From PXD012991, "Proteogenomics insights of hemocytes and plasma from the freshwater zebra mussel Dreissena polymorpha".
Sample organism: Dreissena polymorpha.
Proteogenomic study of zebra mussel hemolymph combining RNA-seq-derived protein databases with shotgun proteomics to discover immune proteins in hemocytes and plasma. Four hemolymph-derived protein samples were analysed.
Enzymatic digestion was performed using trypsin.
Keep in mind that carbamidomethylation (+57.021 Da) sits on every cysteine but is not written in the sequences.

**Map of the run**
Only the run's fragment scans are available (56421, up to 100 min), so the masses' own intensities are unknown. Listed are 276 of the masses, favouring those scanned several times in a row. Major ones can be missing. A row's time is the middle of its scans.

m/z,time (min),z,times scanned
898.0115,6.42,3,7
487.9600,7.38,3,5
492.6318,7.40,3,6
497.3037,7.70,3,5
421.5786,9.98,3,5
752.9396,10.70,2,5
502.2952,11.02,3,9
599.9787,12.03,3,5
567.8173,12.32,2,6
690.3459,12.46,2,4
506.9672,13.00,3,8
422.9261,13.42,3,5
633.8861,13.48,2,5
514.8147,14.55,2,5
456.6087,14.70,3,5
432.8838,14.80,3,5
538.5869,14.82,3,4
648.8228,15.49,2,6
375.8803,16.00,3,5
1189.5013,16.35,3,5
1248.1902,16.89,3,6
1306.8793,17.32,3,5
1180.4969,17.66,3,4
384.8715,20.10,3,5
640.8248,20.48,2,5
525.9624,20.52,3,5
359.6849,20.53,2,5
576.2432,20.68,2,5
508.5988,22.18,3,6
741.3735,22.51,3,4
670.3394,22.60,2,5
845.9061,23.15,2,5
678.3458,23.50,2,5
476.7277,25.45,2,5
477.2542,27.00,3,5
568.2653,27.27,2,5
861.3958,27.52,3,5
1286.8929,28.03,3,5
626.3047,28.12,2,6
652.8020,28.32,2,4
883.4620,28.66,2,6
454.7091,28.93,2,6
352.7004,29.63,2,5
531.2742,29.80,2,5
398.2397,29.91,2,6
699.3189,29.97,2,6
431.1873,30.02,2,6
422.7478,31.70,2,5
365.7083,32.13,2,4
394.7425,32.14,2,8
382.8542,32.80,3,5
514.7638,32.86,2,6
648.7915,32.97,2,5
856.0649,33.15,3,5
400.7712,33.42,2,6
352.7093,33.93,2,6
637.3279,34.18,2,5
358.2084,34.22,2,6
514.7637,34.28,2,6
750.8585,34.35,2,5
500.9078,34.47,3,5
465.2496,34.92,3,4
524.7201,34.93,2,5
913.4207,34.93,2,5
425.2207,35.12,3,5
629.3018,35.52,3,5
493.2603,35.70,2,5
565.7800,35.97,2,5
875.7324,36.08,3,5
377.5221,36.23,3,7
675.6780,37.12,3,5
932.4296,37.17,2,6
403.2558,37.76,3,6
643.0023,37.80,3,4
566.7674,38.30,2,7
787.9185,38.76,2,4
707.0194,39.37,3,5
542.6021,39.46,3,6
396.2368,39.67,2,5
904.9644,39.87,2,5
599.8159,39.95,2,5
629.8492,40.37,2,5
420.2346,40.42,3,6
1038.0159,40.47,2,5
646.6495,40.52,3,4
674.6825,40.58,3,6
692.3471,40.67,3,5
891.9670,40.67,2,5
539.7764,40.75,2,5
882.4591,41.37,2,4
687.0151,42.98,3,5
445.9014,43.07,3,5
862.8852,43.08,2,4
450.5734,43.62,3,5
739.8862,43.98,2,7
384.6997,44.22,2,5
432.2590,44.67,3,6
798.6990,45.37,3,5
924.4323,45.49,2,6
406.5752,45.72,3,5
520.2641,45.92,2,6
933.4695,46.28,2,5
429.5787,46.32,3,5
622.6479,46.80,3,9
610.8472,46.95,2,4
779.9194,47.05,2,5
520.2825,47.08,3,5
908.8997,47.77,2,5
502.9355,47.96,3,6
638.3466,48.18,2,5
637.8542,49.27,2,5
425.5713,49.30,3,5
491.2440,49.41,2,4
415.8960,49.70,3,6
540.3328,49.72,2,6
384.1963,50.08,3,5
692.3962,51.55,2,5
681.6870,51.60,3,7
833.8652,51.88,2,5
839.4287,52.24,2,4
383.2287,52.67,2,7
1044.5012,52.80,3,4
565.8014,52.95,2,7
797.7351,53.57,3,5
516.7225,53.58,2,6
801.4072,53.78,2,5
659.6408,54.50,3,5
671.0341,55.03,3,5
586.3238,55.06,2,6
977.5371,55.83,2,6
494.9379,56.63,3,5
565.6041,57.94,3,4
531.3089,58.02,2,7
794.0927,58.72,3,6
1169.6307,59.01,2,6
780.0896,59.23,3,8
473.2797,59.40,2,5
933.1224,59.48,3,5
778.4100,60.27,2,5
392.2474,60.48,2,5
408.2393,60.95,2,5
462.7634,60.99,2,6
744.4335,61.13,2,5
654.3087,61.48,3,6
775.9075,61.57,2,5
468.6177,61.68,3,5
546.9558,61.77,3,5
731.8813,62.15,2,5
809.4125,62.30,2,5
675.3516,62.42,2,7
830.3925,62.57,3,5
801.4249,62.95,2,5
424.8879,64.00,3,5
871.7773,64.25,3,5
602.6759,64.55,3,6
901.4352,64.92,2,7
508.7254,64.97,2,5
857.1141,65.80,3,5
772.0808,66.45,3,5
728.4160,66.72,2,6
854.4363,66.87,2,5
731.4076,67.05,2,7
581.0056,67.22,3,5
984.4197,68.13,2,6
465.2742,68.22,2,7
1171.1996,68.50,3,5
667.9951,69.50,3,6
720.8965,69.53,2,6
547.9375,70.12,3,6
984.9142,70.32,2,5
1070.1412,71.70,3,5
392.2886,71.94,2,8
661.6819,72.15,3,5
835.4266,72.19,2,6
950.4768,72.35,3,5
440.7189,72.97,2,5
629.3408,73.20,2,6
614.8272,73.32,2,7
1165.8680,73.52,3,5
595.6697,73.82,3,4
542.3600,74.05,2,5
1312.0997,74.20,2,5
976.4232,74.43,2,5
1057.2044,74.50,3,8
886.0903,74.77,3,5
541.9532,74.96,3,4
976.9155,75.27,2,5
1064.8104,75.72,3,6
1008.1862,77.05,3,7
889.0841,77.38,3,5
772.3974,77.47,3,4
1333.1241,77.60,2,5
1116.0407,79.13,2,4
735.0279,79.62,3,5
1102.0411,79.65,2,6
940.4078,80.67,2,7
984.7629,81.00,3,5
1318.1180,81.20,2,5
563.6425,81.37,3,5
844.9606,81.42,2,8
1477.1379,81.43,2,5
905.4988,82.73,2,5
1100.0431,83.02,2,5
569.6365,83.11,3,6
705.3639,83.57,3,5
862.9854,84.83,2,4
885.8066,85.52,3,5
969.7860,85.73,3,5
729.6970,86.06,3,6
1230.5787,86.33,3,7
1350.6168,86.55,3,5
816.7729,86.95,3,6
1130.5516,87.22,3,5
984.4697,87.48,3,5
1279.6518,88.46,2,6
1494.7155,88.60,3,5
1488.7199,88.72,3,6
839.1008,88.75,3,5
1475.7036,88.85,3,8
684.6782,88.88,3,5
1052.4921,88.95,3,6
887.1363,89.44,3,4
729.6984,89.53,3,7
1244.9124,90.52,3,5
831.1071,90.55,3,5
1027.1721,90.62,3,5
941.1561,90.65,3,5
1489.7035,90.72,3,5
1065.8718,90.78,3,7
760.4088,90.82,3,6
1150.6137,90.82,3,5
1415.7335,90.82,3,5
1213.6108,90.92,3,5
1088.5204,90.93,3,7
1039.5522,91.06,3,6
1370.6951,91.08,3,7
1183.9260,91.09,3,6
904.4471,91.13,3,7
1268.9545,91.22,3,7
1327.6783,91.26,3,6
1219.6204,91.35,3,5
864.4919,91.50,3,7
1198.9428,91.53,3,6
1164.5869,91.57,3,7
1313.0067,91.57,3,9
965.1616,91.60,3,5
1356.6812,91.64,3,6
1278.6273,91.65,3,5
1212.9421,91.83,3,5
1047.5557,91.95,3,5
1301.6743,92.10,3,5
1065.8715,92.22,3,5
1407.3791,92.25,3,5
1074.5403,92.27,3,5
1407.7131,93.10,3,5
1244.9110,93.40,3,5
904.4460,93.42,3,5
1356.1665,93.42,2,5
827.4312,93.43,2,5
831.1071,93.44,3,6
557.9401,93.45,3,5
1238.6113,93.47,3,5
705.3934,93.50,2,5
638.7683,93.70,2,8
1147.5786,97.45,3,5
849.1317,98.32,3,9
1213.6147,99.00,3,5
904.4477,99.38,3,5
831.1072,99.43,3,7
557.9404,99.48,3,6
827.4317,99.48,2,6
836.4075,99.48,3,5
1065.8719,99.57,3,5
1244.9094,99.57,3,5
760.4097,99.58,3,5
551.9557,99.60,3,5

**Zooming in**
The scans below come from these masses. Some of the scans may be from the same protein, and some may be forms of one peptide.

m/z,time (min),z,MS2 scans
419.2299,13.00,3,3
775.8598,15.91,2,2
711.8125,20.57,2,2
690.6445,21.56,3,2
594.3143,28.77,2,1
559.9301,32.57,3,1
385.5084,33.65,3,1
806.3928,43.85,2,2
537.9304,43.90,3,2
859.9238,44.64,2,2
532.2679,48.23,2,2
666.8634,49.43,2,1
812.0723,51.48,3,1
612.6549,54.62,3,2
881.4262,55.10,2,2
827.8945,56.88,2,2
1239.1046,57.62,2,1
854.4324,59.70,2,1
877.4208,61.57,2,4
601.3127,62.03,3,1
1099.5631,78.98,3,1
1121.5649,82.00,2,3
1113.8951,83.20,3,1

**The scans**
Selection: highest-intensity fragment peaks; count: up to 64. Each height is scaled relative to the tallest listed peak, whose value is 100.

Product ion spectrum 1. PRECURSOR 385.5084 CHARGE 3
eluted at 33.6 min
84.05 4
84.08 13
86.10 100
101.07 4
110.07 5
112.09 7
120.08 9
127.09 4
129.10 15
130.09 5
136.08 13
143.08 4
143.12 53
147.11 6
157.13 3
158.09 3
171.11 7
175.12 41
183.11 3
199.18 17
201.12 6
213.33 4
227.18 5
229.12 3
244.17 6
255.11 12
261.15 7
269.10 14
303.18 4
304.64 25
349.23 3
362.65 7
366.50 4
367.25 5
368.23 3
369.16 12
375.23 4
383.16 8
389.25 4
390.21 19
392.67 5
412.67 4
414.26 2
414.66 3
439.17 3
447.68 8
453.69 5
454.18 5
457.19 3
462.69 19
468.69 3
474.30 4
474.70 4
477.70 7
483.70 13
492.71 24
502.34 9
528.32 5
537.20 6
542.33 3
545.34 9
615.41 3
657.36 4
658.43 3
Interpretation: GLAEQVESQR plus a calcium ion in place of two protons (+37.947 Da), site not determined
Probability correct: 90%
Close rivals: nothing close
Protein: Myosin motor domain-containing protein (DPMN_026642, A0A9D4RDQ0)
Annotated peaks: {"86.10": "Imm-L/I", "143.12": "a2", "175.12": "y1", "492.71": "y8++", "390.21": "y3", "483.70": "y8-H2O++", "171.11": "b2", "112.09": "Imm-R-NH3", "201.12": "int VE-CO", "537.20": "b5", "366.50": "y9+++", "303.18": "y2", "84.05": "Imm-E-H2O", "101.07": "Imm-Q", "229.12": "int VE", "158.09": "y1-NH3", "457.19": "y7++"}

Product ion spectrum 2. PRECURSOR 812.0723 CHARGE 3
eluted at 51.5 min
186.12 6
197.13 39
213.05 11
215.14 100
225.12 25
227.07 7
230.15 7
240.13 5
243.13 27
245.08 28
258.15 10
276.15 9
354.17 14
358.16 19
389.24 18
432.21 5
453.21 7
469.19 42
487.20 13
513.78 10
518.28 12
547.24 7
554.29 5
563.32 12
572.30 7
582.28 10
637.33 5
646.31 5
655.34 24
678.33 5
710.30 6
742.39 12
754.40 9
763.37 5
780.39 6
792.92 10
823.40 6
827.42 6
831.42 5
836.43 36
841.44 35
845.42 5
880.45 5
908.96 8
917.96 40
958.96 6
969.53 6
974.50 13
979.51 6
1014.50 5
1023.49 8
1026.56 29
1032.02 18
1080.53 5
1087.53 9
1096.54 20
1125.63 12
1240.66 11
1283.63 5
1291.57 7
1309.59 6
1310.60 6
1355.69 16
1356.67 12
Interpretation: ELEDLYSTKDDVGKSVHELEK
Probability correct: 99%
Close rivals: nothing close
Protein: Myosin motor domain-containing protein (DPMN_026642, A0A9D4RDQ0)
Annotated peaks: {"215.14": "a2", "469.19": "b4-H2O", "917.96": "y16++", "836.43": "y15++", "841.44": "y7", "1026.56": "y9", "245.08": "int ED", "243.13": "b2", "225.12": "b2-H2O", "655.34": "y5", "1096.54": "y19++", "358.16": "int LED", "1032.02": "y18++", "389.24": "y3", "1355.69": "y12", "354.17": "b3-H2O", "487.20": "b4", "974.50": "y17++", "1125.63": "y10", "518.28": "y4", "742.39": "y13++", "563.32": "y10++", "1240.66": "y11", "258.15": "y2-H2O", "582.28": "b5-H2O", "792.92": "y14++", "513.78": "y9++", "276.15": "y2", "1087.53": "y19-H2O++", "754.40": "y6", "908.96": "y16-H2O++", "1023.49": "b18++", "227.07": "int ED-H2O", "1291.57": "b11-H2O", "453.21": "int SVHE", "230.15": "int TK", "969.53": "y8", "958.96": "b17++", "1310.60": "b11 isotope", "186.12": "int GK", "827.42": "y15-H2O++", "1309.59": "b11", "1014.50": "b18-H2O++", "637.33": "y5-H2O", "432.21": "int STKD"}

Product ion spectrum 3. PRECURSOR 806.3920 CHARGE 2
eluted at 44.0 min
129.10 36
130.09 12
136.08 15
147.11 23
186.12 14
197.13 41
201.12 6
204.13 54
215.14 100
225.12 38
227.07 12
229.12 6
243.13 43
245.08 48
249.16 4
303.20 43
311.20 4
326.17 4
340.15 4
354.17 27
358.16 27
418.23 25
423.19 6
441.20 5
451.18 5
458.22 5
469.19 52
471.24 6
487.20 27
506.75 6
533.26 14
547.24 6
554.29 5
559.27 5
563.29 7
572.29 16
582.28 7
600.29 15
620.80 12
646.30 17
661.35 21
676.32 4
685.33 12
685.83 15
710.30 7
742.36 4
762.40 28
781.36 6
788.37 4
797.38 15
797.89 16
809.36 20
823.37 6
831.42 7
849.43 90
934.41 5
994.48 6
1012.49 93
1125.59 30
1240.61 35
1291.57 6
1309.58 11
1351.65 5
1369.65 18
Compared with scan 2, this peptide measures about 822.43 Da lighter. Recurring here: that scan's b2, b4 and b11. Shifted by that mass, divided by the ion's charge: scan 2's y9 to 204.13 (y2 here), y10 to 303.20 (y3 here), y11 to 418.23 (y4 here), y12 to 533.26 (y5 here), y16++ to 506.75 (y9++ here).
Interpretation: ELEDLYSTKDDVGK
Probability correct: 99%
Close rivals: nothing close
Protein: Myosin motor domain-containing protein (DPMN_026642, A0A9D4RDQ0)
Annotated peaks: {"215.14": "a2", "1012.49": "y9", "849.43": "y8", "204.13": "y2", "469.19": "b4-H2O", "245.08": "int ED", "303.20": "y3", "243.13": "b2", "225.12": "b2-H2O", "129.10": "y1-H2O", "1240.61": "y11", "1125.59": "y10", "762.40": "y7", "354.17": "b3-H2O", "358.16": "int LED", "487.20": "b4", "418.23": "y4", "147.11": "y1", "661.35": "y6", "1369.65": "y12", "572.29": "a5", "797.89": "p-NH3++", "136.08": "Imm-Y", "685.83": "y12++ isotope", "600.29": "b5", "797.38": "p-H2O++", "533.26": "y5", "186.12": "y2-H2O", "685.33": "y12++", "130.09": "y1-NH3", "227.07": "int ED-H2O", "620.80": "y11++", "1309.58": "b11", "563.29": "y10++", "831.42": "y8-H2O", "582.28": "b5-H2O", "201.12": "int DL-CO", "994.48": "y9-H2O", "229.12": "int DL", "471.24": "int LEDL", "506.75": "y9++", "1291.57": "b11-H2O", "554.29": "y10-H2O++", "1351.65": "y12-H2O", "458.22": "int KDDV", "340.15": "int LED-H2O", "676.32": "y12-H2O++"}

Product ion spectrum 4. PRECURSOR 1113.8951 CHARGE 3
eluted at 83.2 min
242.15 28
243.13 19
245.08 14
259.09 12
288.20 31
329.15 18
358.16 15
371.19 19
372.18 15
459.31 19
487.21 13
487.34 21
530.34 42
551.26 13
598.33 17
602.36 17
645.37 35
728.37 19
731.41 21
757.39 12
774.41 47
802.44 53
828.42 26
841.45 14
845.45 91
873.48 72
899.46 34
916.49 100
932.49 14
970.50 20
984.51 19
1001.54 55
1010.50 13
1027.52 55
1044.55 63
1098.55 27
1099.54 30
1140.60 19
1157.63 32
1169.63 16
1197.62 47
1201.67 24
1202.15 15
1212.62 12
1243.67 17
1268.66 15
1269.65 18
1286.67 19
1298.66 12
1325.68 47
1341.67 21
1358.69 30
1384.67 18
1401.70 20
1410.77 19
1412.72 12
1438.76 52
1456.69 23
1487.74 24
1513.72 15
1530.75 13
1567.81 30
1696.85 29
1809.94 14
Interpretation: GLAEQVESQRVQIEELEDELQAAEDAK(carb)LR
Probability correct: 90%
Close rivals: nothing close
Protein: Myosin motor domain-containing protein (DPMN_026642, A0A9D4RDQ0)
Annotated peaks: {"916.49": "y8", "845.45": "y7", "1044.55": "y9", "1438.76": "b13", "1325.68": "b12", "774.41": "y6", "1197.62": "b11", "530.34": "y4", "645.37": "y5", "899.46": "y8-NH3", "1157.63": "y10", "288.20": "y2", "1567.81": "b14", "1696.85": "b15", "242.15": "b3", "1098.55": "b10", "828.42": "y7-NH3", "1401.70": "y12", "1140.60": "y10-NH3", "1410.77": "a13", "1286.67": "y11", "459.31": "y3", "371.19": "b4", "243.13": "int IE", "1269.65": "y11-NH3", "1384.67": "y12-NH3", "329.15": "int AEQ", "598.33": "b6", "1169.63": "a11", "1268.66": "y11-H2O", "372.18": "int IEE", "1513.72": "y13-NH3", "358.16": "int LED", "245.08": "int ED", "1809.94": "b16", "1530.75": "y13", "487.21": "int ELED", "259.09": "int EE", "757.39": "y6-NH3"}

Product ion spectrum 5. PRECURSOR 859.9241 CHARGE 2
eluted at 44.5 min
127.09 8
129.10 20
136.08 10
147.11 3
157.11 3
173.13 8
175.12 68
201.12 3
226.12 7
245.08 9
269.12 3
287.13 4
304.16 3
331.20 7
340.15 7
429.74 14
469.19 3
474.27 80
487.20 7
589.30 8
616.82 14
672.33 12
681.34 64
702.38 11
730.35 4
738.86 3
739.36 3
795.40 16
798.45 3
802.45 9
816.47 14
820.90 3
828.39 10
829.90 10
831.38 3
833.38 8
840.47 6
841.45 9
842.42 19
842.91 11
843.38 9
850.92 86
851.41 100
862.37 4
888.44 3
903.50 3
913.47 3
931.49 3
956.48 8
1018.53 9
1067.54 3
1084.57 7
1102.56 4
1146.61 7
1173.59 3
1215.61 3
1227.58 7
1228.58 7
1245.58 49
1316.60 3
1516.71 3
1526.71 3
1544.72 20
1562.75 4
Interpretation: ELDEMKDRLDAVER
Probability correct: 99%
Close rivals: nothing close
Protein: Myosin motor domain-containing protein (DPMN_026642, A0A9D4RDQ0)
Annotated peaks: {"851.41": "p-NH3++", "850.92": "p-H2O++", "474.27": "y4", "175.12": "y1", "681.34": "y11++", "1245.58": "b10", "1544.72": "b13", "795.40": "y13++", "429.74": "y7++", "616.82": "y10++", "672.33": "y11-H2O++", "702.38": "y6", "841.45": "y7-NH3", "245.08": "int DE", "589.30": "y5", "956.48": "y8-NH3", "1084.57": "y9-NH3", "340.15": "b3-H2O", "487.20": "b4", "840.47": "y7-H2O", "730.35": "y12-NH3++", "287.13": "y2-NH3", "1215.61": "y10-NH3", "157.11": "y1-H2O", "304.16": "y2", "739.36": "y12++ isotope", "469.19": "b4-H2O", "738.86": "y12++", "1526.71": "b13-H2O", "1316.60": "b11"}

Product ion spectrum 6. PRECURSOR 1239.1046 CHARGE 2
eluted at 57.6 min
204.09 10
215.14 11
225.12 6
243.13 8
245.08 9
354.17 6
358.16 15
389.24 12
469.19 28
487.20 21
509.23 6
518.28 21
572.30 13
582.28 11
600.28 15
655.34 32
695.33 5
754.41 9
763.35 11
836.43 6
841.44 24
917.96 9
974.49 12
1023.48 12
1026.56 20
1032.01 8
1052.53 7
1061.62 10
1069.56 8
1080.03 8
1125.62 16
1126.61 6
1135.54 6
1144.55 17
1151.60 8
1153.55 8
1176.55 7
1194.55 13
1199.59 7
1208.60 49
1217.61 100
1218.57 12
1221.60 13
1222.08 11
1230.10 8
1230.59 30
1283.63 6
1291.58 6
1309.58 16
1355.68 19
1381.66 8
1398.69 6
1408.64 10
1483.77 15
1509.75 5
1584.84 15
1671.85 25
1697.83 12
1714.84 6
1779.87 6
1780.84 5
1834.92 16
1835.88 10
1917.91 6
Interpretation: none found

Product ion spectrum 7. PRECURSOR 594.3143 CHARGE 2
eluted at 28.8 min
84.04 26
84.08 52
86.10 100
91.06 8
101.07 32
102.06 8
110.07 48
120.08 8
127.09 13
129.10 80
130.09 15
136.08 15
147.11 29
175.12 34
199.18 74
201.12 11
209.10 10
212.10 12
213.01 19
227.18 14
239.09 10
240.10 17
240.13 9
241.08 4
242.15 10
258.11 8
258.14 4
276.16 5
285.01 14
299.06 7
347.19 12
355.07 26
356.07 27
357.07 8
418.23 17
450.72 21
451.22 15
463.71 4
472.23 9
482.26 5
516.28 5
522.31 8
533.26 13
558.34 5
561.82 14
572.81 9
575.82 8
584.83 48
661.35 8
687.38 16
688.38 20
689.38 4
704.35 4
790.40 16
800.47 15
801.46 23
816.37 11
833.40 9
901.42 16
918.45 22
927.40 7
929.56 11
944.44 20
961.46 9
Interpretation: LLQEK(carb)DAAEK
Probability correct: 85%
Close rivals: nothing close
Protein: Myosin motor domain-containing protein (DPMN_026642, A0A9D4RDQ0)
Annotated peaks: {"86.10": "Imm-L/I", "129.10": "y1-H2O", "199.18": "a2", "84.08": "Imm-K-NH3", "101.07": "Imm-Q", "147.11": "y1", "84.04": "Imm-E-H2O", "944.44": "y8-NH3", "418.23": "y4", "130.09": "y1-NH3", "227.18": "b2", "533.26": "y5", "347.19": "y3", "816.37": "y7-NH3", "833.40": "y7", "472.23": "y8-H2O++", "961.46": "y8", "102.06": "Imm-E", "258.11": "int DAA", "276.16": "y2", "258.14": "y2-H2O", "704.35": "y6"}

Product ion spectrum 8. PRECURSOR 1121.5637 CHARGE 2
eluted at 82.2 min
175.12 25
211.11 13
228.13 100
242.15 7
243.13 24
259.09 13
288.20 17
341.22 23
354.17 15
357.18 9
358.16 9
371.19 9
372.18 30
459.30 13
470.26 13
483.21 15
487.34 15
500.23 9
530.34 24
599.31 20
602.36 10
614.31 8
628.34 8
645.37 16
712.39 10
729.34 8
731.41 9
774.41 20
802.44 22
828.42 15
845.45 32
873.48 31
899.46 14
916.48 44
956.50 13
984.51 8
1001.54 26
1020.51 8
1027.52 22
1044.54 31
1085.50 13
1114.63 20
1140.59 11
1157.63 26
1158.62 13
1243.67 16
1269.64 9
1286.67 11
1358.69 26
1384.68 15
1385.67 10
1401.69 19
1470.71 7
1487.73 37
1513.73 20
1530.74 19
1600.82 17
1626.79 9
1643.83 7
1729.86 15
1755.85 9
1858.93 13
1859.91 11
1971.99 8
Compared with scan 4, this peptide measures about 1097.55 Da lighter. Recurring here: scan 4's y6, y7, y8, y9, y10, y11, y12 and y13. Moved by the same mass: that scan's b12 to 228.13 (b2 here), b13 to 341.22 (b3 here), b14 to 470.26 (b4 here), b15 to 599.31 (b5 here), b16 to 712.39 (b6 here).
Interpretation: VQIEELEDELQAAEDAK(carb)LR
Probability correct: 90%
Close rivals: nothing close
Protein: Myosin motor domain-containing protein (DPMN_026642, A0A9D4RDQ0)
Annotated peaks: {"228.13": "b2", "916.48": "y8", "845.45": "y7", "1044.54": "y9", "372.18": "int IEE", "1157.63": "y10", "175.12": "y1", "530.34": "y4", "243.13": "int IE", "341.22": "b3", "1027.52": "y9-NH3", "599.31": "b5", "774.41": "y6", "1513.73": "y13-NH3", "1530.74": "y13", "1401.69": "y12", "288.20": "y2", "645.37": "y5", "1384.68": "y12-NH3", "828.42": "y7-NH3", "354.17": "int IEE-H2O", "899.46": "y8-NH3", "211.11": "b2-NH3", "459.30": "y3", "1085.50": "b9", "470.26": "b4", "259.09": "int EE", "1286.67": "y11", "1140.59": "y10-NH3", "712.39": "b6", "1269.64": "y11-NH3", "500.23": "int QIEE", "1755.85": "y15-NH3", "358.16": "int LED", "1626.79": "y14-NH3", "371.19": "int QIE", "628.34": "y5-NH3", "242.15": "int QI", "1643.83": "y14"}

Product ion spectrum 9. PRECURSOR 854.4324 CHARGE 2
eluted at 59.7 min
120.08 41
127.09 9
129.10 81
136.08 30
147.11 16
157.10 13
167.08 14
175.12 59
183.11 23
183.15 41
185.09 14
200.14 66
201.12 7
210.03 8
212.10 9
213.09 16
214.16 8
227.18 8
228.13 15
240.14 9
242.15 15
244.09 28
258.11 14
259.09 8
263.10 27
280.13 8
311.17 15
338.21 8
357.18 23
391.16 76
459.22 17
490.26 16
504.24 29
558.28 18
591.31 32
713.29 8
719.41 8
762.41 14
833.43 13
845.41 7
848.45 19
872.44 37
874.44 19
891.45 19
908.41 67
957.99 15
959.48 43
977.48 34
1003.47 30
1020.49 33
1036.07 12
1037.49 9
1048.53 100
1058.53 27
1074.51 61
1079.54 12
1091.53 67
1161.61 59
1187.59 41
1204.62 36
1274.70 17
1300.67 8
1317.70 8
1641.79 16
Interpretation: FDQLLAEEK(carb)TVSER
Probability correct: 90%
Close rivals: nothing close
Protein: Myosin motor domain-containing protein (DPMN_026642, A0A9D4RDQ0)
Annotated peaks: {"391.16": "b3", "1091.53": "y9", "1074.51": "y9-NH3", "175.12": "y1", "120.08": "Imm-F", "1187.59": "y10-NH3", "1204.62": "y10", "1020.49": "y8", "591.31": "y5", "1003.47": "y8-NH3", "504.24": "b4", "263.10": "b2", "357.18": "int DQL", "874.44": "y7-NH3", "891.45": "y7", "490.26": "y4", "762.41": "y6", "1300.67": "y11-NH3", "1317.70": "y11"}

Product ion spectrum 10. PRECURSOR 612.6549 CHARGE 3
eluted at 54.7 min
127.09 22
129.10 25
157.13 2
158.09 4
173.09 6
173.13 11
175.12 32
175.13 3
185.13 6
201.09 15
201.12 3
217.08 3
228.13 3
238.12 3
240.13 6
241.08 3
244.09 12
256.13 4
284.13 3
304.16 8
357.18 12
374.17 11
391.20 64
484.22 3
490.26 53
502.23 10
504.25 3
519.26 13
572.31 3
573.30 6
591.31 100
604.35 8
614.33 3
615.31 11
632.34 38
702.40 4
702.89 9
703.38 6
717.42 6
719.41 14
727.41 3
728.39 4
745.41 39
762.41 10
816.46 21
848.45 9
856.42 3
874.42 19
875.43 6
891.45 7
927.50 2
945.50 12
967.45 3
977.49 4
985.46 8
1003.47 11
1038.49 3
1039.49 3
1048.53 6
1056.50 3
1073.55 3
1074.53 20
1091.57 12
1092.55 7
Against scan 9, this peptide measures about 128.09 Da heavier. Recurring here: that scan's y1, y4, y5, y6 and y7. Shifted by that mass: that scan's b2 to 391.20 (b3 here), b3 to 519.26 (b4 here), b4 to 632.34 (b5 here).
Interpretation: KFDQLLAEEK(carb)TVSER
Probability correct: 90%
Close rivals: nothing close
Protein: Myosin motor domain-containing protein (DPMN_026642, A0A9D4RDQ0)
Annotated peaks: {"591.31": "y5", "391.20": "b3", "490.26": "y4", "632.34": "b5", "175.12": "y1", "816.46": "b7", "874.42": "y7-NH3", "201.09": "int AE", "519.26": "b4", "945.50": "b8", "357.18": "int DQL", "244.09": "int DQ", "374.17": "b3-NH3", "615.31": "b5-NH3", "173.13": "int TV-CO", "1003.47": "y8-NH3", "502.23": "b4-NH3", "762.41": "y6", "604.35": "a5", "304.16": "y2", "891.45": "y7", "573.30": "y5-H2O", "185.13": "int LA", "173.09": "int AE-CO", "158.09": "y1-NH3", "504.25": "int FDQL", "201.12": "int TV", "614.33": "b5-H2O", "217.08": "int SE", "727.41": "b6-H2O", "927.50": "b8-H2O", "157.13": "int LA-CO"}

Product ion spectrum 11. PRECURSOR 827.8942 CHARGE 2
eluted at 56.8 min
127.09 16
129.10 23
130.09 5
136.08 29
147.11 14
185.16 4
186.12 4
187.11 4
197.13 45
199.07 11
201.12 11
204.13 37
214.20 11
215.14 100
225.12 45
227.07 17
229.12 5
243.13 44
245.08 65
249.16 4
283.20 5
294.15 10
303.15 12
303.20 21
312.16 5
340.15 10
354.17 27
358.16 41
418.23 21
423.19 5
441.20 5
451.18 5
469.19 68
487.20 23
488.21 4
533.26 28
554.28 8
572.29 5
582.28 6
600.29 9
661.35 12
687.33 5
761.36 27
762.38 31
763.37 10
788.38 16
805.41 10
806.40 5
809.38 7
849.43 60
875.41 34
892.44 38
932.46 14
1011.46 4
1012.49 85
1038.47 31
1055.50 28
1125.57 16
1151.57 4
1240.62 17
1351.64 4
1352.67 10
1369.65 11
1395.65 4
Relative to scan 3, the neutral mass is about 43.00 Da heavier. Shared peaks include scan 3's b2, b4, b5, y1, y2, y3, y4 and y5. Moved by the same mass: that scan's y7 to 805.41, y8 to 892.44, y9 to 1055.50.
Interpretation: ELEDLYSTK(carb)DDVGK
Probability correct: 85%
Close rivals: nothing close
Protein: Myosin motor domain-containing protein (DPMN_026642, A0A9D4RDQ0)
Annotated peaks: {"215.14": "a2", "469.19": "b4-H2O", "245.08": "int ED", "225.12": "b2-H2O", "243.13": "b2", "358.16": "int LED", "892.44": "y8", "204.13": "y2", "875.41": "y8-NH3", "1038.47": "y9-NH3", "136.08": "Imm-Y", "533.26": "y5", "1055.50": "y9", "354.17": "b3-H2O", "129.10": "y1-H2O", "487.20": "b4", "303.20": "y3", "418.23": "y4", "227.07": "int ED-H2O", "788.38": "y7-NH3", "147.11": "y1", "201.12": "int DL-CO", "805.41": "y7", "763.37": "y13++", "340.15": "int LED-H2O", "600.29": "b5", "582.28": "b5-H2O", "229.12": "int DL", "130.09": "y1-NH3", "572.29": "a5", "687.33": "y6-NH3", "1151.57": "y10-NH3", "186.12": "y2-H2O", "187.11": "y2-NH3"}

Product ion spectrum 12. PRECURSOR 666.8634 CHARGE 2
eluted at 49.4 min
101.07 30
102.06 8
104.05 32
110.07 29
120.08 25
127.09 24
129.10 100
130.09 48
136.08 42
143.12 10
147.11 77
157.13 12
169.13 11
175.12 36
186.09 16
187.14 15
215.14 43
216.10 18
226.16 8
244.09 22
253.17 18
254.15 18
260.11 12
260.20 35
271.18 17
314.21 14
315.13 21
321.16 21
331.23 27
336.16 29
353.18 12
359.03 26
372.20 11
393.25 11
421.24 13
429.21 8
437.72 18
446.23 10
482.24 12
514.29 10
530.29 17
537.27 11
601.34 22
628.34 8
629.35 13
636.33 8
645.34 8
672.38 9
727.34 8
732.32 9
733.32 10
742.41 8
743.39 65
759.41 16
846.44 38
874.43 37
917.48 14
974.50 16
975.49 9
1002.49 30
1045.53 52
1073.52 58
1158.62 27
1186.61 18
Interpretation: LRMEVNMQALK
Probability correct: 99%
Close rivals: nothing close
Protein: Myosin motor domain-containing protein (DPMN_026642, A0A9D4RDQ0)
Annotated peaks: {"129.10": "y1-H2O", "147.11": "y1", "743.39": "b6", "1073.52": "b9", "1045.53": "y9-H2O", "130.09": "y1-NH3", "874.43": "b7", "260.20": "y2", "104.05": "Imm-M", "101.07": "Imm-Q", "1002.49": "b8", "331.23": "y3", "1158.62": "a10", "437.72": "b7++", "1186.61": "b10", "253.17": "b2-NH3", "974.50": "a8", "314.21": "y3-NH3", "629.35": "b5", "260.11": "int MQ", "372.20": "b6++", "537.27": "b9++", "429.21": "b7-NH3++", "102.06": "Imm-E"}

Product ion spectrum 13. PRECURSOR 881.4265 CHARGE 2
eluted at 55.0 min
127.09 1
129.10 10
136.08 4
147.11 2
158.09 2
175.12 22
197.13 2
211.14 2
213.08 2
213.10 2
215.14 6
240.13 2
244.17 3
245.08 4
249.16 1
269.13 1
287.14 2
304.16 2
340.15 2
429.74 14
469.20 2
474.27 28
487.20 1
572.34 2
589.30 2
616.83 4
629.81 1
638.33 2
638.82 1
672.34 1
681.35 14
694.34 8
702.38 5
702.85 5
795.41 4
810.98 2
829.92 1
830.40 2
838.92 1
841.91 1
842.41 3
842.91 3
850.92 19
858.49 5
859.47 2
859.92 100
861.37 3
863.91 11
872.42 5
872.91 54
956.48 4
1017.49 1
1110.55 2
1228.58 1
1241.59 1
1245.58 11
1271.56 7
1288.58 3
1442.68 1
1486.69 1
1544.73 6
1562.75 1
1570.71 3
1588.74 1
Relative to scan 5, the neutral mass is about 43.00 Da heavier. Recurring here: scan 5's b4, y1, y2, y4, y5, y6 and y7++. Moved by the same mass, divided by the ion's charge: scan 5's b10 to 1288.58, y10++ to 638.33, y11++ to 702.85.
Interpretation: ELDEMK(carb)DRLDAVER
Probability correct: 90%
Close rivals: nothing close
Protein: Myosin motor domain-containing protein (DPMN_026642, A0A9D4RDQ0)
Annotated peaks: {"872.91": "p-NH3++", "474.27": "y4", "175.12": "y1", "429.74": "y7++", "694.34": "y11-NH3++", "1271.56": "b10-NH3", "215.14": "a2", "858.49": "y7", "872.42": "p-H2O++", "702.38": "y6", "702.85": "y11++", "956.48": "y8-NH3", "245.08": "int DE", "1570.71": "b13-NH3", "1288.58": "b10", "340.15": "b3-H2O", "304.16": "y2", "589.30": "y5", "287.14": "y2-NH3", "158.09": "y1-NH3", "638.33": "y10++", "469.20": "b4-H2O", "629.81": "y10-NH3++", "487.20": "b4"}

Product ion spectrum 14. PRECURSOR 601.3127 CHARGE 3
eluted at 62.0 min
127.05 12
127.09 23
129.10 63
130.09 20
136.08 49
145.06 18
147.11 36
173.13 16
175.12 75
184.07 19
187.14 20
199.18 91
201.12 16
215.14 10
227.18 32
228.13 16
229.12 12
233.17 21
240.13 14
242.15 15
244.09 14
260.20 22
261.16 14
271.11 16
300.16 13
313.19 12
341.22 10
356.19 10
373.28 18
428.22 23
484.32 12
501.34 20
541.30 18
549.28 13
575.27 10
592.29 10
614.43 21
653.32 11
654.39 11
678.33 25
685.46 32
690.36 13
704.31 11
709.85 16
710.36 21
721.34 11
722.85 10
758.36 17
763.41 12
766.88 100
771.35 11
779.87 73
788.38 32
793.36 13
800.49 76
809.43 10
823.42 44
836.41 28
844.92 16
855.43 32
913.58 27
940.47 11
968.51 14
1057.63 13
Interpretation: no confident match

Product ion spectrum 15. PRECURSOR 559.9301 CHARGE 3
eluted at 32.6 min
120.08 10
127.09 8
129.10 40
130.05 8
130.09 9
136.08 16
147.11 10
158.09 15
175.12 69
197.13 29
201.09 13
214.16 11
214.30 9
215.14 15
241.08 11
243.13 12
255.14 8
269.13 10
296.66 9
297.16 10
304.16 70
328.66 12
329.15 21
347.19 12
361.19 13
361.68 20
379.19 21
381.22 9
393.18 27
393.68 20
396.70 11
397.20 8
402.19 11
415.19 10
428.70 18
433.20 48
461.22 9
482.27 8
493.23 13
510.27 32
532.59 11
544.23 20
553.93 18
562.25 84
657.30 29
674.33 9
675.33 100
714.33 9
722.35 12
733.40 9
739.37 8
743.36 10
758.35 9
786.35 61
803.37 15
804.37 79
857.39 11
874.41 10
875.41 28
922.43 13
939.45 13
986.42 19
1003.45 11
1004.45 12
Interpretation: QLREM(ox)EAELEEER
Probability correct: 99%
Close rivals: nothing close
Protein: Myosin motor domain-containing protein (DPMN_026642, A0A9D4RDQ0)
Annotated peaks: {"675.33": "y5", "562.25": "y4", "804.37": "y6", "304.16": "y2", "175.12": "y1", "433.20": "y3", "510.27": "b4-NH3", "657.30": "b5-NH3", "875.41": "y7", "393.18": "b6-H2O++", "329.15": "b5-NH3++", "544.23": "y4-H2O", "986.42": "b8-NH3", "428.70": "b7-H2O++", "553.93": "p-H2O+++", "158.09": "y1-NH3", "215.14": "int EL-CO", "803.37": "b6", "201.09": "int EA", "939.45": "b8-CH4SO", "493.23": "b8-H2O++", "328.66": "b5-H2O++", "1004.45": "y8", "243.13": "int EL", "857.39": "b7-NH3", "1003.45": "b8", "214.16": "a2", "402.19": "b6++", "415.19": "y3-H2O", "874.41": "b7", "381.22": "b3-NH3", "674.33": "b5", "255.14": "b4-H2O++", "739.37": "b6-CH4SO"}

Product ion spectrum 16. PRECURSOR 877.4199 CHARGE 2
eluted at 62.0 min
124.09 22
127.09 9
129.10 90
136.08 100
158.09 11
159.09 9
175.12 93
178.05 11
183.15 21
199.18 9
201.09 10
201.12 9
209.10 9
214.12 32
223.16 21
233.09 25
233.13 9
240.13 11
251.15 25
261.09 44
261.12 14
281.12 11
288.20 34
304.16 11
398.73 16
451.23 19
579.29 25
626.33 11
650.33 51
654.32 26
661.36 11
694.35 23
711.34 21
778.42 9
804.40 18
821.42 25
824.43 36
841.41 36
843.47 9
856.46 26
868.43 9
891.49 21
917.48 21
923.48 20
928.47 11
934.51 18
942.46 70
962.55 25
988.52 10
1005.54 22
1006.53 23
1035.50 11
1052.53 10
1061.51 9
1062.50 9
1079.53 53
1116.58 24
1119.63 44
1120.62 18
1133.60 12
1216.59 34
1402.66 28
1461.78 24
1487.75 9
Interpretation: MEVNM(ox)QALK(carb)AQFER
Probability correct: 90%
Close rivals: nothing close
Protein: Myosin motor domain-containing protein (DPMN_026642, A0A9D4RDQ0)
Annotated peaks: {"175.12": "y1", "650.33": "y5", "261.09": "b2", "579.29": "y4", "821.42": "y6", "233.09": "a2", "1116.58": "y9-NH3", "1005.54": "y8", "917.48": "y7-NH3", "451.23": "y3", "804.40": "y6-NH3", "934.51": "y7", "1133.60": "y9", "158.09": "y1-NH3", "304.16": "y2", "988.52": "y8-NH3"}

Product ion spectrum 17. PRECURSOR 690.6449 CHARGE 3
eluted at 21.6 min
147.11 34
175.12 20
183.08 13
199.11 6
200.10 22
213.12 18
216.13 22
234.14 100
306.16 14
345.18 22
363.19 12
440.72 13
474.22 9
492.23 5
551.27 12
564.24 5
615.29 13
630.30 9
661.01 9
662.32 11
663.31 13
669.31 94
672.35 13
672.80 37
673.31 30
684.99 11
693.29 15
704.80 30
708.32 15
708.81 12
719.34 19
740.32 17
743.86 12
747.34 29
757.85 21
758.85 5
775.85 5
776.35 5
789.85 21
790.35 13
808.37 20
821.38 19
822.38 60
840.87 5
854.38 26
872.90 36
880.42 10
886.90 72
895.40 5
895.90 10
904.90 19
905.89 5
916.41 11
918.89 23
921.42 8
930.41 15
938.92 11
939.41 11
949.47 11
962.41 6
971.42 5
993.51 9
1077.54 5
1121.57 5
Interpretation: AQFERDM(ox)AGRDDAVEESK
Probability correct: 90%
Close rivals: nothing close
Protein: Myosin motor domain-containing protein (DPMN_026642, A0A9D4RDQ0)
Annotated peaks: {"234.14": "y2", "669.31": "p-CH4SO+++", "147.11": "y1", "704.80": "b12++", "747.34": "b6", "854.38": "b15++", "918.89": "b16++", "345.18": "y3-H2O", "200.10": "b2", "216.13": "y2-H2O", "789.85": "b14++", "719.34": "a6", "740.32": "b13++", "183.08": "b2-NH3", "615.29": "b5-NH3", "363.19": "y3", "474.22": "y4-H2O", "962.41": "b17++", "492.23": "y4"}

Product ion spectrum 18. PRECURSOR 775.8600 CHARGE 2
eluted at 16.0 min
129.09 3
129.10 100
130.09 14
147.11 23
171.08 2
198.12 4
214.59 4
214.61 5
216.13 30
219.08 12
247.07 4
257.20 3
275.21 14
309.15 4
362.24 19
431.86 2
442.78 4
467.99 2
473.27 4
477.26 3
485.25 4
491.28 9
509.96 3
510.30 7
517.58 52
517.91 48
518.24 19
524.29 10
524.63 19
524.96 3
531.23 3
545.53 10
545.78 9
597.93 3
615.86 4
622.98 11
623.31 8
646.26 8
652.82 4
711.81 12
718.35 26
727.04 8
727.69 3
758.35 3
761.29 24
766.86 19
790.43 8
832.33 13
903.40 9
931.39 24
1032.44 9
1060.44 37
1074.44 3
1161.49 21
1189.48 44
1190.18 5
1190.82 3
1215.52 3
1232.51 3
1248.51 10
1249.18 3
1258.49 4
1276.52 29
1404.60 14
Interpretation: DMAGRDDAVEESKK
Probability correct: 99%
Close rivals: nothing close
Protein: Myosin motor domain-containing protein (DPMN_026642, A0A9D4RDQ0)
Annotated peaks: {"129.10": "y1-H2O", "1189.48": "b11", "1060.44": "b10", "216.13": "int SK", "1276.52": "b12", "718.35": "y13++", "931.39": "b9", "761.29": "b7", "147.11": "y1", "1161.49": "a11", "766.86": "p-H2O++", "362.24": "y3", "1404.60": "b13", "130.09": "y1-NH3", "275.21": "y2", "832.33": "b8", "219.08": "a2", "1248.51": "a12", "491.28": "y4", "903.40": "a9", "1032.44": "a10", "646.26": "b6", "790.43": "y7", "473.27": "y4-H2O", "247.07": "b2", "652.82": "y12++", "198.12": "int SK-H2O", "531.23": "b5", "257.20": "y2-H2O"}

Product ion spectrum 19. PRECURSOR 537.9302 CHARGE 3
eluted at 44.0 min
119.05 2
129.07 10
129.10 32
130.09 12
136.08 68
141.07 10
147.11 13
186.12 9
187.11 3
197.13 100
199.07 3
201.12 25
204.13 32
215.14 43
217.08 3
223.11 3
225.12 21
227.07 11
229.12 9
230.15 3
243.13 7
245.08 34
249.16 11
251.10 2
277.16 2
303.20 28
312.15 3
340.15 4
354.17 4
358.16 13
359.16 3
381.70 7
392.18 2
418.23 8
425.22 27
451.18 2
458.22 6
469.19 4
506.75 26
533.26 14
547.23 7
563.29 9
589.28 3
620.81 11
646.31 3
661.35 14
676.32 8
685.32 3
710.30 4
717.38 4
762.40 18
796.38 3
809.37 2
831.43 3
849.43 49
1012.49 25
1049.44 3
The same neutral mass as scan 3, at another charge and at about the same time. Recurring here: scan 3's y6, y7, y8, y9, y9++, y10++, y11++ and y12++.
Interpretation: ELEDLYSTKDDVGK
Probability correct: 99%
Close rivals: nothing close
Protein: Myosin motor domain-containing protein (DPMN_026642, A0A9D4RDQ0)
Annotated peaks: {"136.08": "Imm-Y", "849.43": "y8", "215.14": "a2", "245.08": "int ED", "129.10": "y1-H2O", "204.13": "y2", "303.20": "y3", "425.22": "y8++", "506.75": "y9++", "201.12": "int DL-CO", "1012.49": "y9", "225.12": "b2-H2O", "762.40": "y7", "661.35": "y6", "533.26": "y5", "147.11": "y1", "358.16": "int LED", "130.09": "y1-NH3", "227.07": "int ED-H2O", "620.81": "y11++", "249.16": "int LY-CO", "186.12": "y2-H2O", "563.29": "y10++", "229.12": "int DL", "418.23": "y4", "676.32": "y12-H2O++", "243.13": "b2", "381.70": "y7++", "469.19": "b4-H2O", "354.17": "b3-H2O", "340.15": "int LED-H2O", "187.11": "y2-NH3", "685.32": "y12++", "223.11": "int YS-CO", "359.16": "int KDD", "230.15": "int TK", "831.43": "y8-H2O", "217.08": "int ED-CO", "392.18": "int DLY", "277.16": "int LY", "251.10": "int YS"}

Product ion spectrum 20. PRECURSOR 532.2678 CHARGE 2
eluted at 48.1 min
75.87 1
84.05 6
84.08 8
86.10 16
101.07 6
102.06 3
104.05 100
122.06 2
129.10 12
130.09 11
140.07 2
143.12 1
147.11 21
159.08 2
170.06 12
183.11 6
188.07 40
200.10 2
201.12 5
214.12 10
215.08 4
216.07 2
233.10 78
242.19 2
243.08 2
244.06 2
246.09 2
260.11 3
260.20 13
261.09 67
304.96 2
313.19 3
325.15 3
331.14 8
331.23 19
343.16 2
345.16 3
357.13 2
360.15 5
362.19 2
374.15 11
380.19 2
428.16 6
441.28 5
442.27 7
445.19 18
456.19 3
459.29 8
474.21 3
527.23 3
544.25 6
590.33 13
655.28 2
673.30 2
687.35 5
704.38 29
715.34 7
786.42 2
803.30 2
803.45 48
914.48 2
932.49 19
Compared with scan 12, the neutral mass is about 269.19 Da lighter. The peaks in common include scan 12's y1, y2 and y3. Moved by the same mass: scan 12's b6 to 474.21 (b4 here).
Interpretation: MEVNMQALK
Probability correct: 99%
Close rivals: nothing close
Protein: Myosin motor domain-containing protein (DPMN_026642, A0A9D4RDQ0)
Annotated peaks: {"104.05": "Imm-M", "233.10": "a2", "261.09": "b2", "803.45": "y7", "704.38": "y6", "147.11": "y1", "932.49": "y8", "331.23": "y3", "445.19": "int NMQA", "86.10": "Imm-L/I", "590.33": "y5", "260.20": "y2", "129.10": "y1-H2O", "130.09": "y1-NH3", "374.15": "int NMQ", "214.12": "int VN", "331.14": "int MQA", "84.08": "Imm-K-NH3", "459.29": "y4", "442.27": "y4-NH3", "84.05": "Imm-E-H2O", "101.07": "Imm-Q", "687.35": "y6-NH3", "441.28": "y4-H2O", "102.06": "Imm-E", "325.15": "int EVN-H2O", "260.11": "int MQ", "345.16": "int VNM", "456.19": "b4-H2O", "474.21": "b4", "313.19": "int QAL", "914.48": "y8-H2O", "343.16": "int EVN", "246.09": "int NM", "200.10": "int QA", "242.19": "y2-H2O", "786.42": "y7-NH3", "243.08": "b2-H2O"}

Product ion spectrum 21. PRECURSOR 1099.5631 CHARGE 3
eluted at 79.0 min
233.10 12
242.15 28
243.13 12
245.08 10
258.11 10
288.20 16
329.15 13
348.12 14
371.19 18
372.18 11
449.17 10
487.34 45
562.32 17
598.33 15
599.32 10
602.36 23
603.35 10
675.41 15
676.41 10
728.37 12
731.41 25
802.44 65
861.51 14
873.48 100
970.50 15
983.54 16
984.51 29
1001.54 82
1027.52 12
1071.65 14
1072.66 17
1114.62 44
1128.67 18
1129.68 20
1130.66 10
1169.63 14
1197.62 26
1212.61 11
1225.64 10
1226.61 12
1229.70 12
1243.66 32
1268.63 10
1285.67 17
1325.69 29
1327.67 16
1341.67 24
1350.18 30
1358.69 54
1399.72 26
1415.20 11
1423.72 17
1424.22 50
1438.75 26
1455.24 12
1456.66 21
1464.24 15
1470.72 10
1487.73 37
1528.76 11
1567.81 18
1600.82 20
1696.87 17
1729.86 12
Against scan 4, this peptide measures about 43.00 Da lighter. Shared peaks include that scan's b4, b6, b11, b12, b13, b14, b15 and y2. Moved by the same mass: scan 4's y4 to 487.34, y5 to 602.36, y6 to 731.41, y7 to 802.44, y8 to 873.48.
Interpretation: GLAEQVESQRVQIEELEDELQAAEDAKLR
Probability correct: 98%
Close rivals: nothing close
Protein: Myosin motor domain-containing protein (DPMN_026642, A0A9D4RDQ0)
Annotated peaks: {"873.48": "y8", "1001.54": "y9", "802.44": "y7", "1358.69": "y12", "487.34": "y4", "1114.62": "y10", "1487.73": "y13", "1243.66": "y11", "1350.18": "y23++", "984.51": "y9-NH3", "1325.69": "b12", "242.15": "b3", "1197.62": "b11", "1438.75": "b13", "1399.72": "y24++", "731.41": "y6", "1341.67": "y12-NH3", "602.36": "y5", "1600.82": "y14", "371.19": "b4", "1567.81": "b14", "1285.67": "y22++", "1696.87": "b15", "288.20": "y2", "983.54": "y9-H2O", "598.33": "b6", "1169.63": "a11", "329.15": "int AEQ", "243.13": "int IE", "1027.52": "b18++", "1455.24": "y25-NH3++", "1729.86": "y15", "1212.61": "b21++", "372.18": "int IEE", "599.32": "b11++", "258.11": "int EQ", "245.08": "int ED", "1225.64": "y11-H2O", "1470.72": "y13-NH3"}
Probable second peptide in the scan: SEMTPEELSQREQEEFNTGPLSVLTQSVK/3 at m/z 1098.53, with b3 348.12, b4 449.17, y5 562.32, y10 1071.65, y11 1128.67, y12 1229.70

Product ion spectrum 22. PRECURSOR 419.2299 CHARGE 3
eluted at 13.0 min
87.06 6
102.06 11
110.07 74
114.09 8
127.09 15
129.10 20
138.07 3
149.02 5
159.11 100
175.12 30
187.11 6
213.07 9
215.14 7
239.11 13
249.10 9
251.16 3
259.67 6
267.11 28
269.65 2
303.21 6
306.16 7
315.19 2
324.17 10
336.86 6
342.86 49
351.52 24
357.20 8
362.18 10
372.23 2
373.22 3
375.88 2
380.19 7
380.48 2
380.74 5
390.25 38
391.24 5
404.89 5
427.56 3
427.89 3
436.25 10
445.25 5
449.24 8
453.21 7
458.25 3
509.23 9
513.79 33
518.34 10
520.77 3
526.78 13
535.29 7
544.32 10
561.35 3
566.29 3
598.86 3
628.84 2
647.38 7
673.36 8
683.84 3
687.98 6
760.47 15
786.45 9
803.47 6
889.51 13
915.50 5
Interpretation: unassigned

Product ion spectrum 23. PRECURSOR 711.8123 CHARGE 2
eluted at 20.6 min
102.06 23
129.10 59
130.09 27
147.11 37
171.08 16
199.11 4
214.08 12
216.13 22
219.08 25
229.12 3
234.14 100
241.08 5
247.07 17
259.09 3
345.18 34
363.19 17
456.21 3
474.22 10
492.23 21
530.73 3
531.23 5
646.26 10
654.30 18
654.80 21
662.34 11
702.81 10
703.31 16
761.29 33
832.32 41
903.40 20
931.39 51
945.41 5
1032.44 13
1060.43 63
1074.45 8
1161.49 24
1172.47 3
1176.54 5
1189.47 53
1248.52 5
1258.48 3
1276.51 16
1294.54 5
Compared with scan 18, this peptide measures about 128.10 Da lighter. Shared peaks include scan 18's b6, b7, b8, b9, b10, b11, b12 and y1. Shifted by that mass, divided by the ion's charge: that scan's y3 to 234.14 (y2 here), y4 to 363.19 (y3 here), y7 to 662.34 (y6 here), y13++ to 654.30 (y12++ here).
Interpretation: DMAGRDDAVEESK
Probability correct: 99%
Close rivals: nothing close
Protein: Myosin motor domain-containing protein (DPMN_026642, A0A9D4RDQ0)
Annotated peaks: {"234.14": "y2", "1060.43": "b10", "129.10": "y1-H2O", "1189.47": "b11", "931.39": "b9", "832.32": "b8", "147.11": "y1", "345.18": "y3-H2O", "761.29": "b7", "130.09": "y1-NH3", "219.08": "a2", "1161.49": "a11", "102.06": "Imm-E", "216.13": "y2-H2O", "654.80": "y12++ isotope", "492.23": "y4", "903.40": "a9", "654.30": "y12++", "247.07": "b2", "363.19": "y3", "703.31": "p-H2O++ isotope", "1276.51": "b12", "1032.44": "a10", "662.34": "y6", "702.81": "p-H2O++", "646.26": "b6", "474.22": "y4-H2O", "1248.52": "a12", "531.23": "b5", "1176.54": "y11", "241.08": "int EE-H2O", "259.09": "int EE", "229.12": "int VE", "530.73": "b10++"}

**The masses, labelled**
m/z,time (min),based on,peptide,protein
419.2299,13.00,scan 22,unlabelled,-
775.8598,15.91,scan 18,DMAGRDDAVEESKK,Myosin motor domain-containing protein (A0A9D4RDQ0)
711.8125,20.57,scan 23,DMAGRDDAVEESK,Myosin motor domain-containing protein (A0A9D4RDQ0)
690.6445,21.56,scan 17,AQFERDM(ox)AGRDDAVEESK,Myosin motor domain-containing protein (A0A9D4RDQ0)
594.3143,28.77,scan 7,LLQEK(carb)DAAEK,Myosin motor domain-containing protein (A0A9D4RDQ0)
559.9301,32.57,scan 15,QLREM(ox)EAELEEER,Myosin motor domain-containing protein (A0A9D4RDQ0)
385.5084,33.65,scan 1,"GLAEQVESQR, carrying a calcium ion in place of two protons (+37.947 Da) at an undetermined site",Myosin motor domain-containing protein (A0A9D4RDQ0)
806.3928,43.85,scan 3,ELEDLYSTKDDVGK,Myosin motor domain-containing protein (A0A9D4RDQ0)
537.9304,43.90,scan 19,ELEDLYSTKDDVGK,Myosin motor domain-containing protein (A0A9D4RDQ0)
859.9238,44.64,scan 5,ELDEMKDRLDAVER,Myosin motor domain-containing protein (A0A9D4RDQ0)
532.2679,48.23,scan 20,MEVNMQALK,Myosin motor domain-containing protein (A0A9D4RDQ0)
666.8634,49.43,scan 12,LRMEVNMQALK,Myosin motor domain-containing protein (A0A9D4RDQ0)
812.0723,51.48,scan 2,ELEDLYSTKDDVGKSVHELEK,Myosin motor domain-containing protein (A0A9D4RDQ0)
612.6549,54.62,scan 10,KFDQLLAEEK(carb)TVSER,Myosin motor domain-containing protein (A0A9D4RDQ0)
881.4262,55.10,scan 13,ELDEMK(carb)DRLDAVER,Myosin motor domain-containing protein (A0A9D4RDQ0)
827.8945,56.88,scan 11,ELEDLYSTK(carb)DDVGK,Myosin motor domain-containing protein (A0A9D4RDQ0)
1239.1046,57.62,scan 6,unlabelled,-
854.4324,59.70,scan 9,FDQLLAEEK(carb)TVSER,Myosin motor domain-containing protein (A0A9D4RDQ0)
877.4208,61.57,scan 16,MEVNM(ox)QALK(carb)AQFER,Myosin motor domain-containing protein (A0A9D4RDQ0)
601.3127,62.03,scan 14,unlabelled,-
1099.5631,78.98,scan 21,GLAEQVESQRVQIEELEDELQAAEDAKLR,Myosin motor domain-containing protein (A0A9D4RDQ0)
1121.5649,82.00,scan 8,VQIEELEDELQAAEDAK(carb)LR,Myosin motor domain-containing protein (A0A9D4RDQ0)
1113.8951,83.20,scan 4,GLAEQVESQRVQIEELEDELQAAEDAK(carb)LR,Myosin motor domain-containing protein (A0A9D4RDQ0)

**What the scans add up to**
- Scans 1, 2, 3, 4, 5, 7, 8, 9, 10, 11, 12, 13, 15, 16, 17, 18, 19, 20, 21 and 23: 16 peptides of Myosin motor domain-containing protein (DPMN_026642, A0A9D4RDQ0). These scans cover residues 1345-1369, 1384-1397, 1405-1425, 1429-1485 and 1490-1502 of its 1856 residues.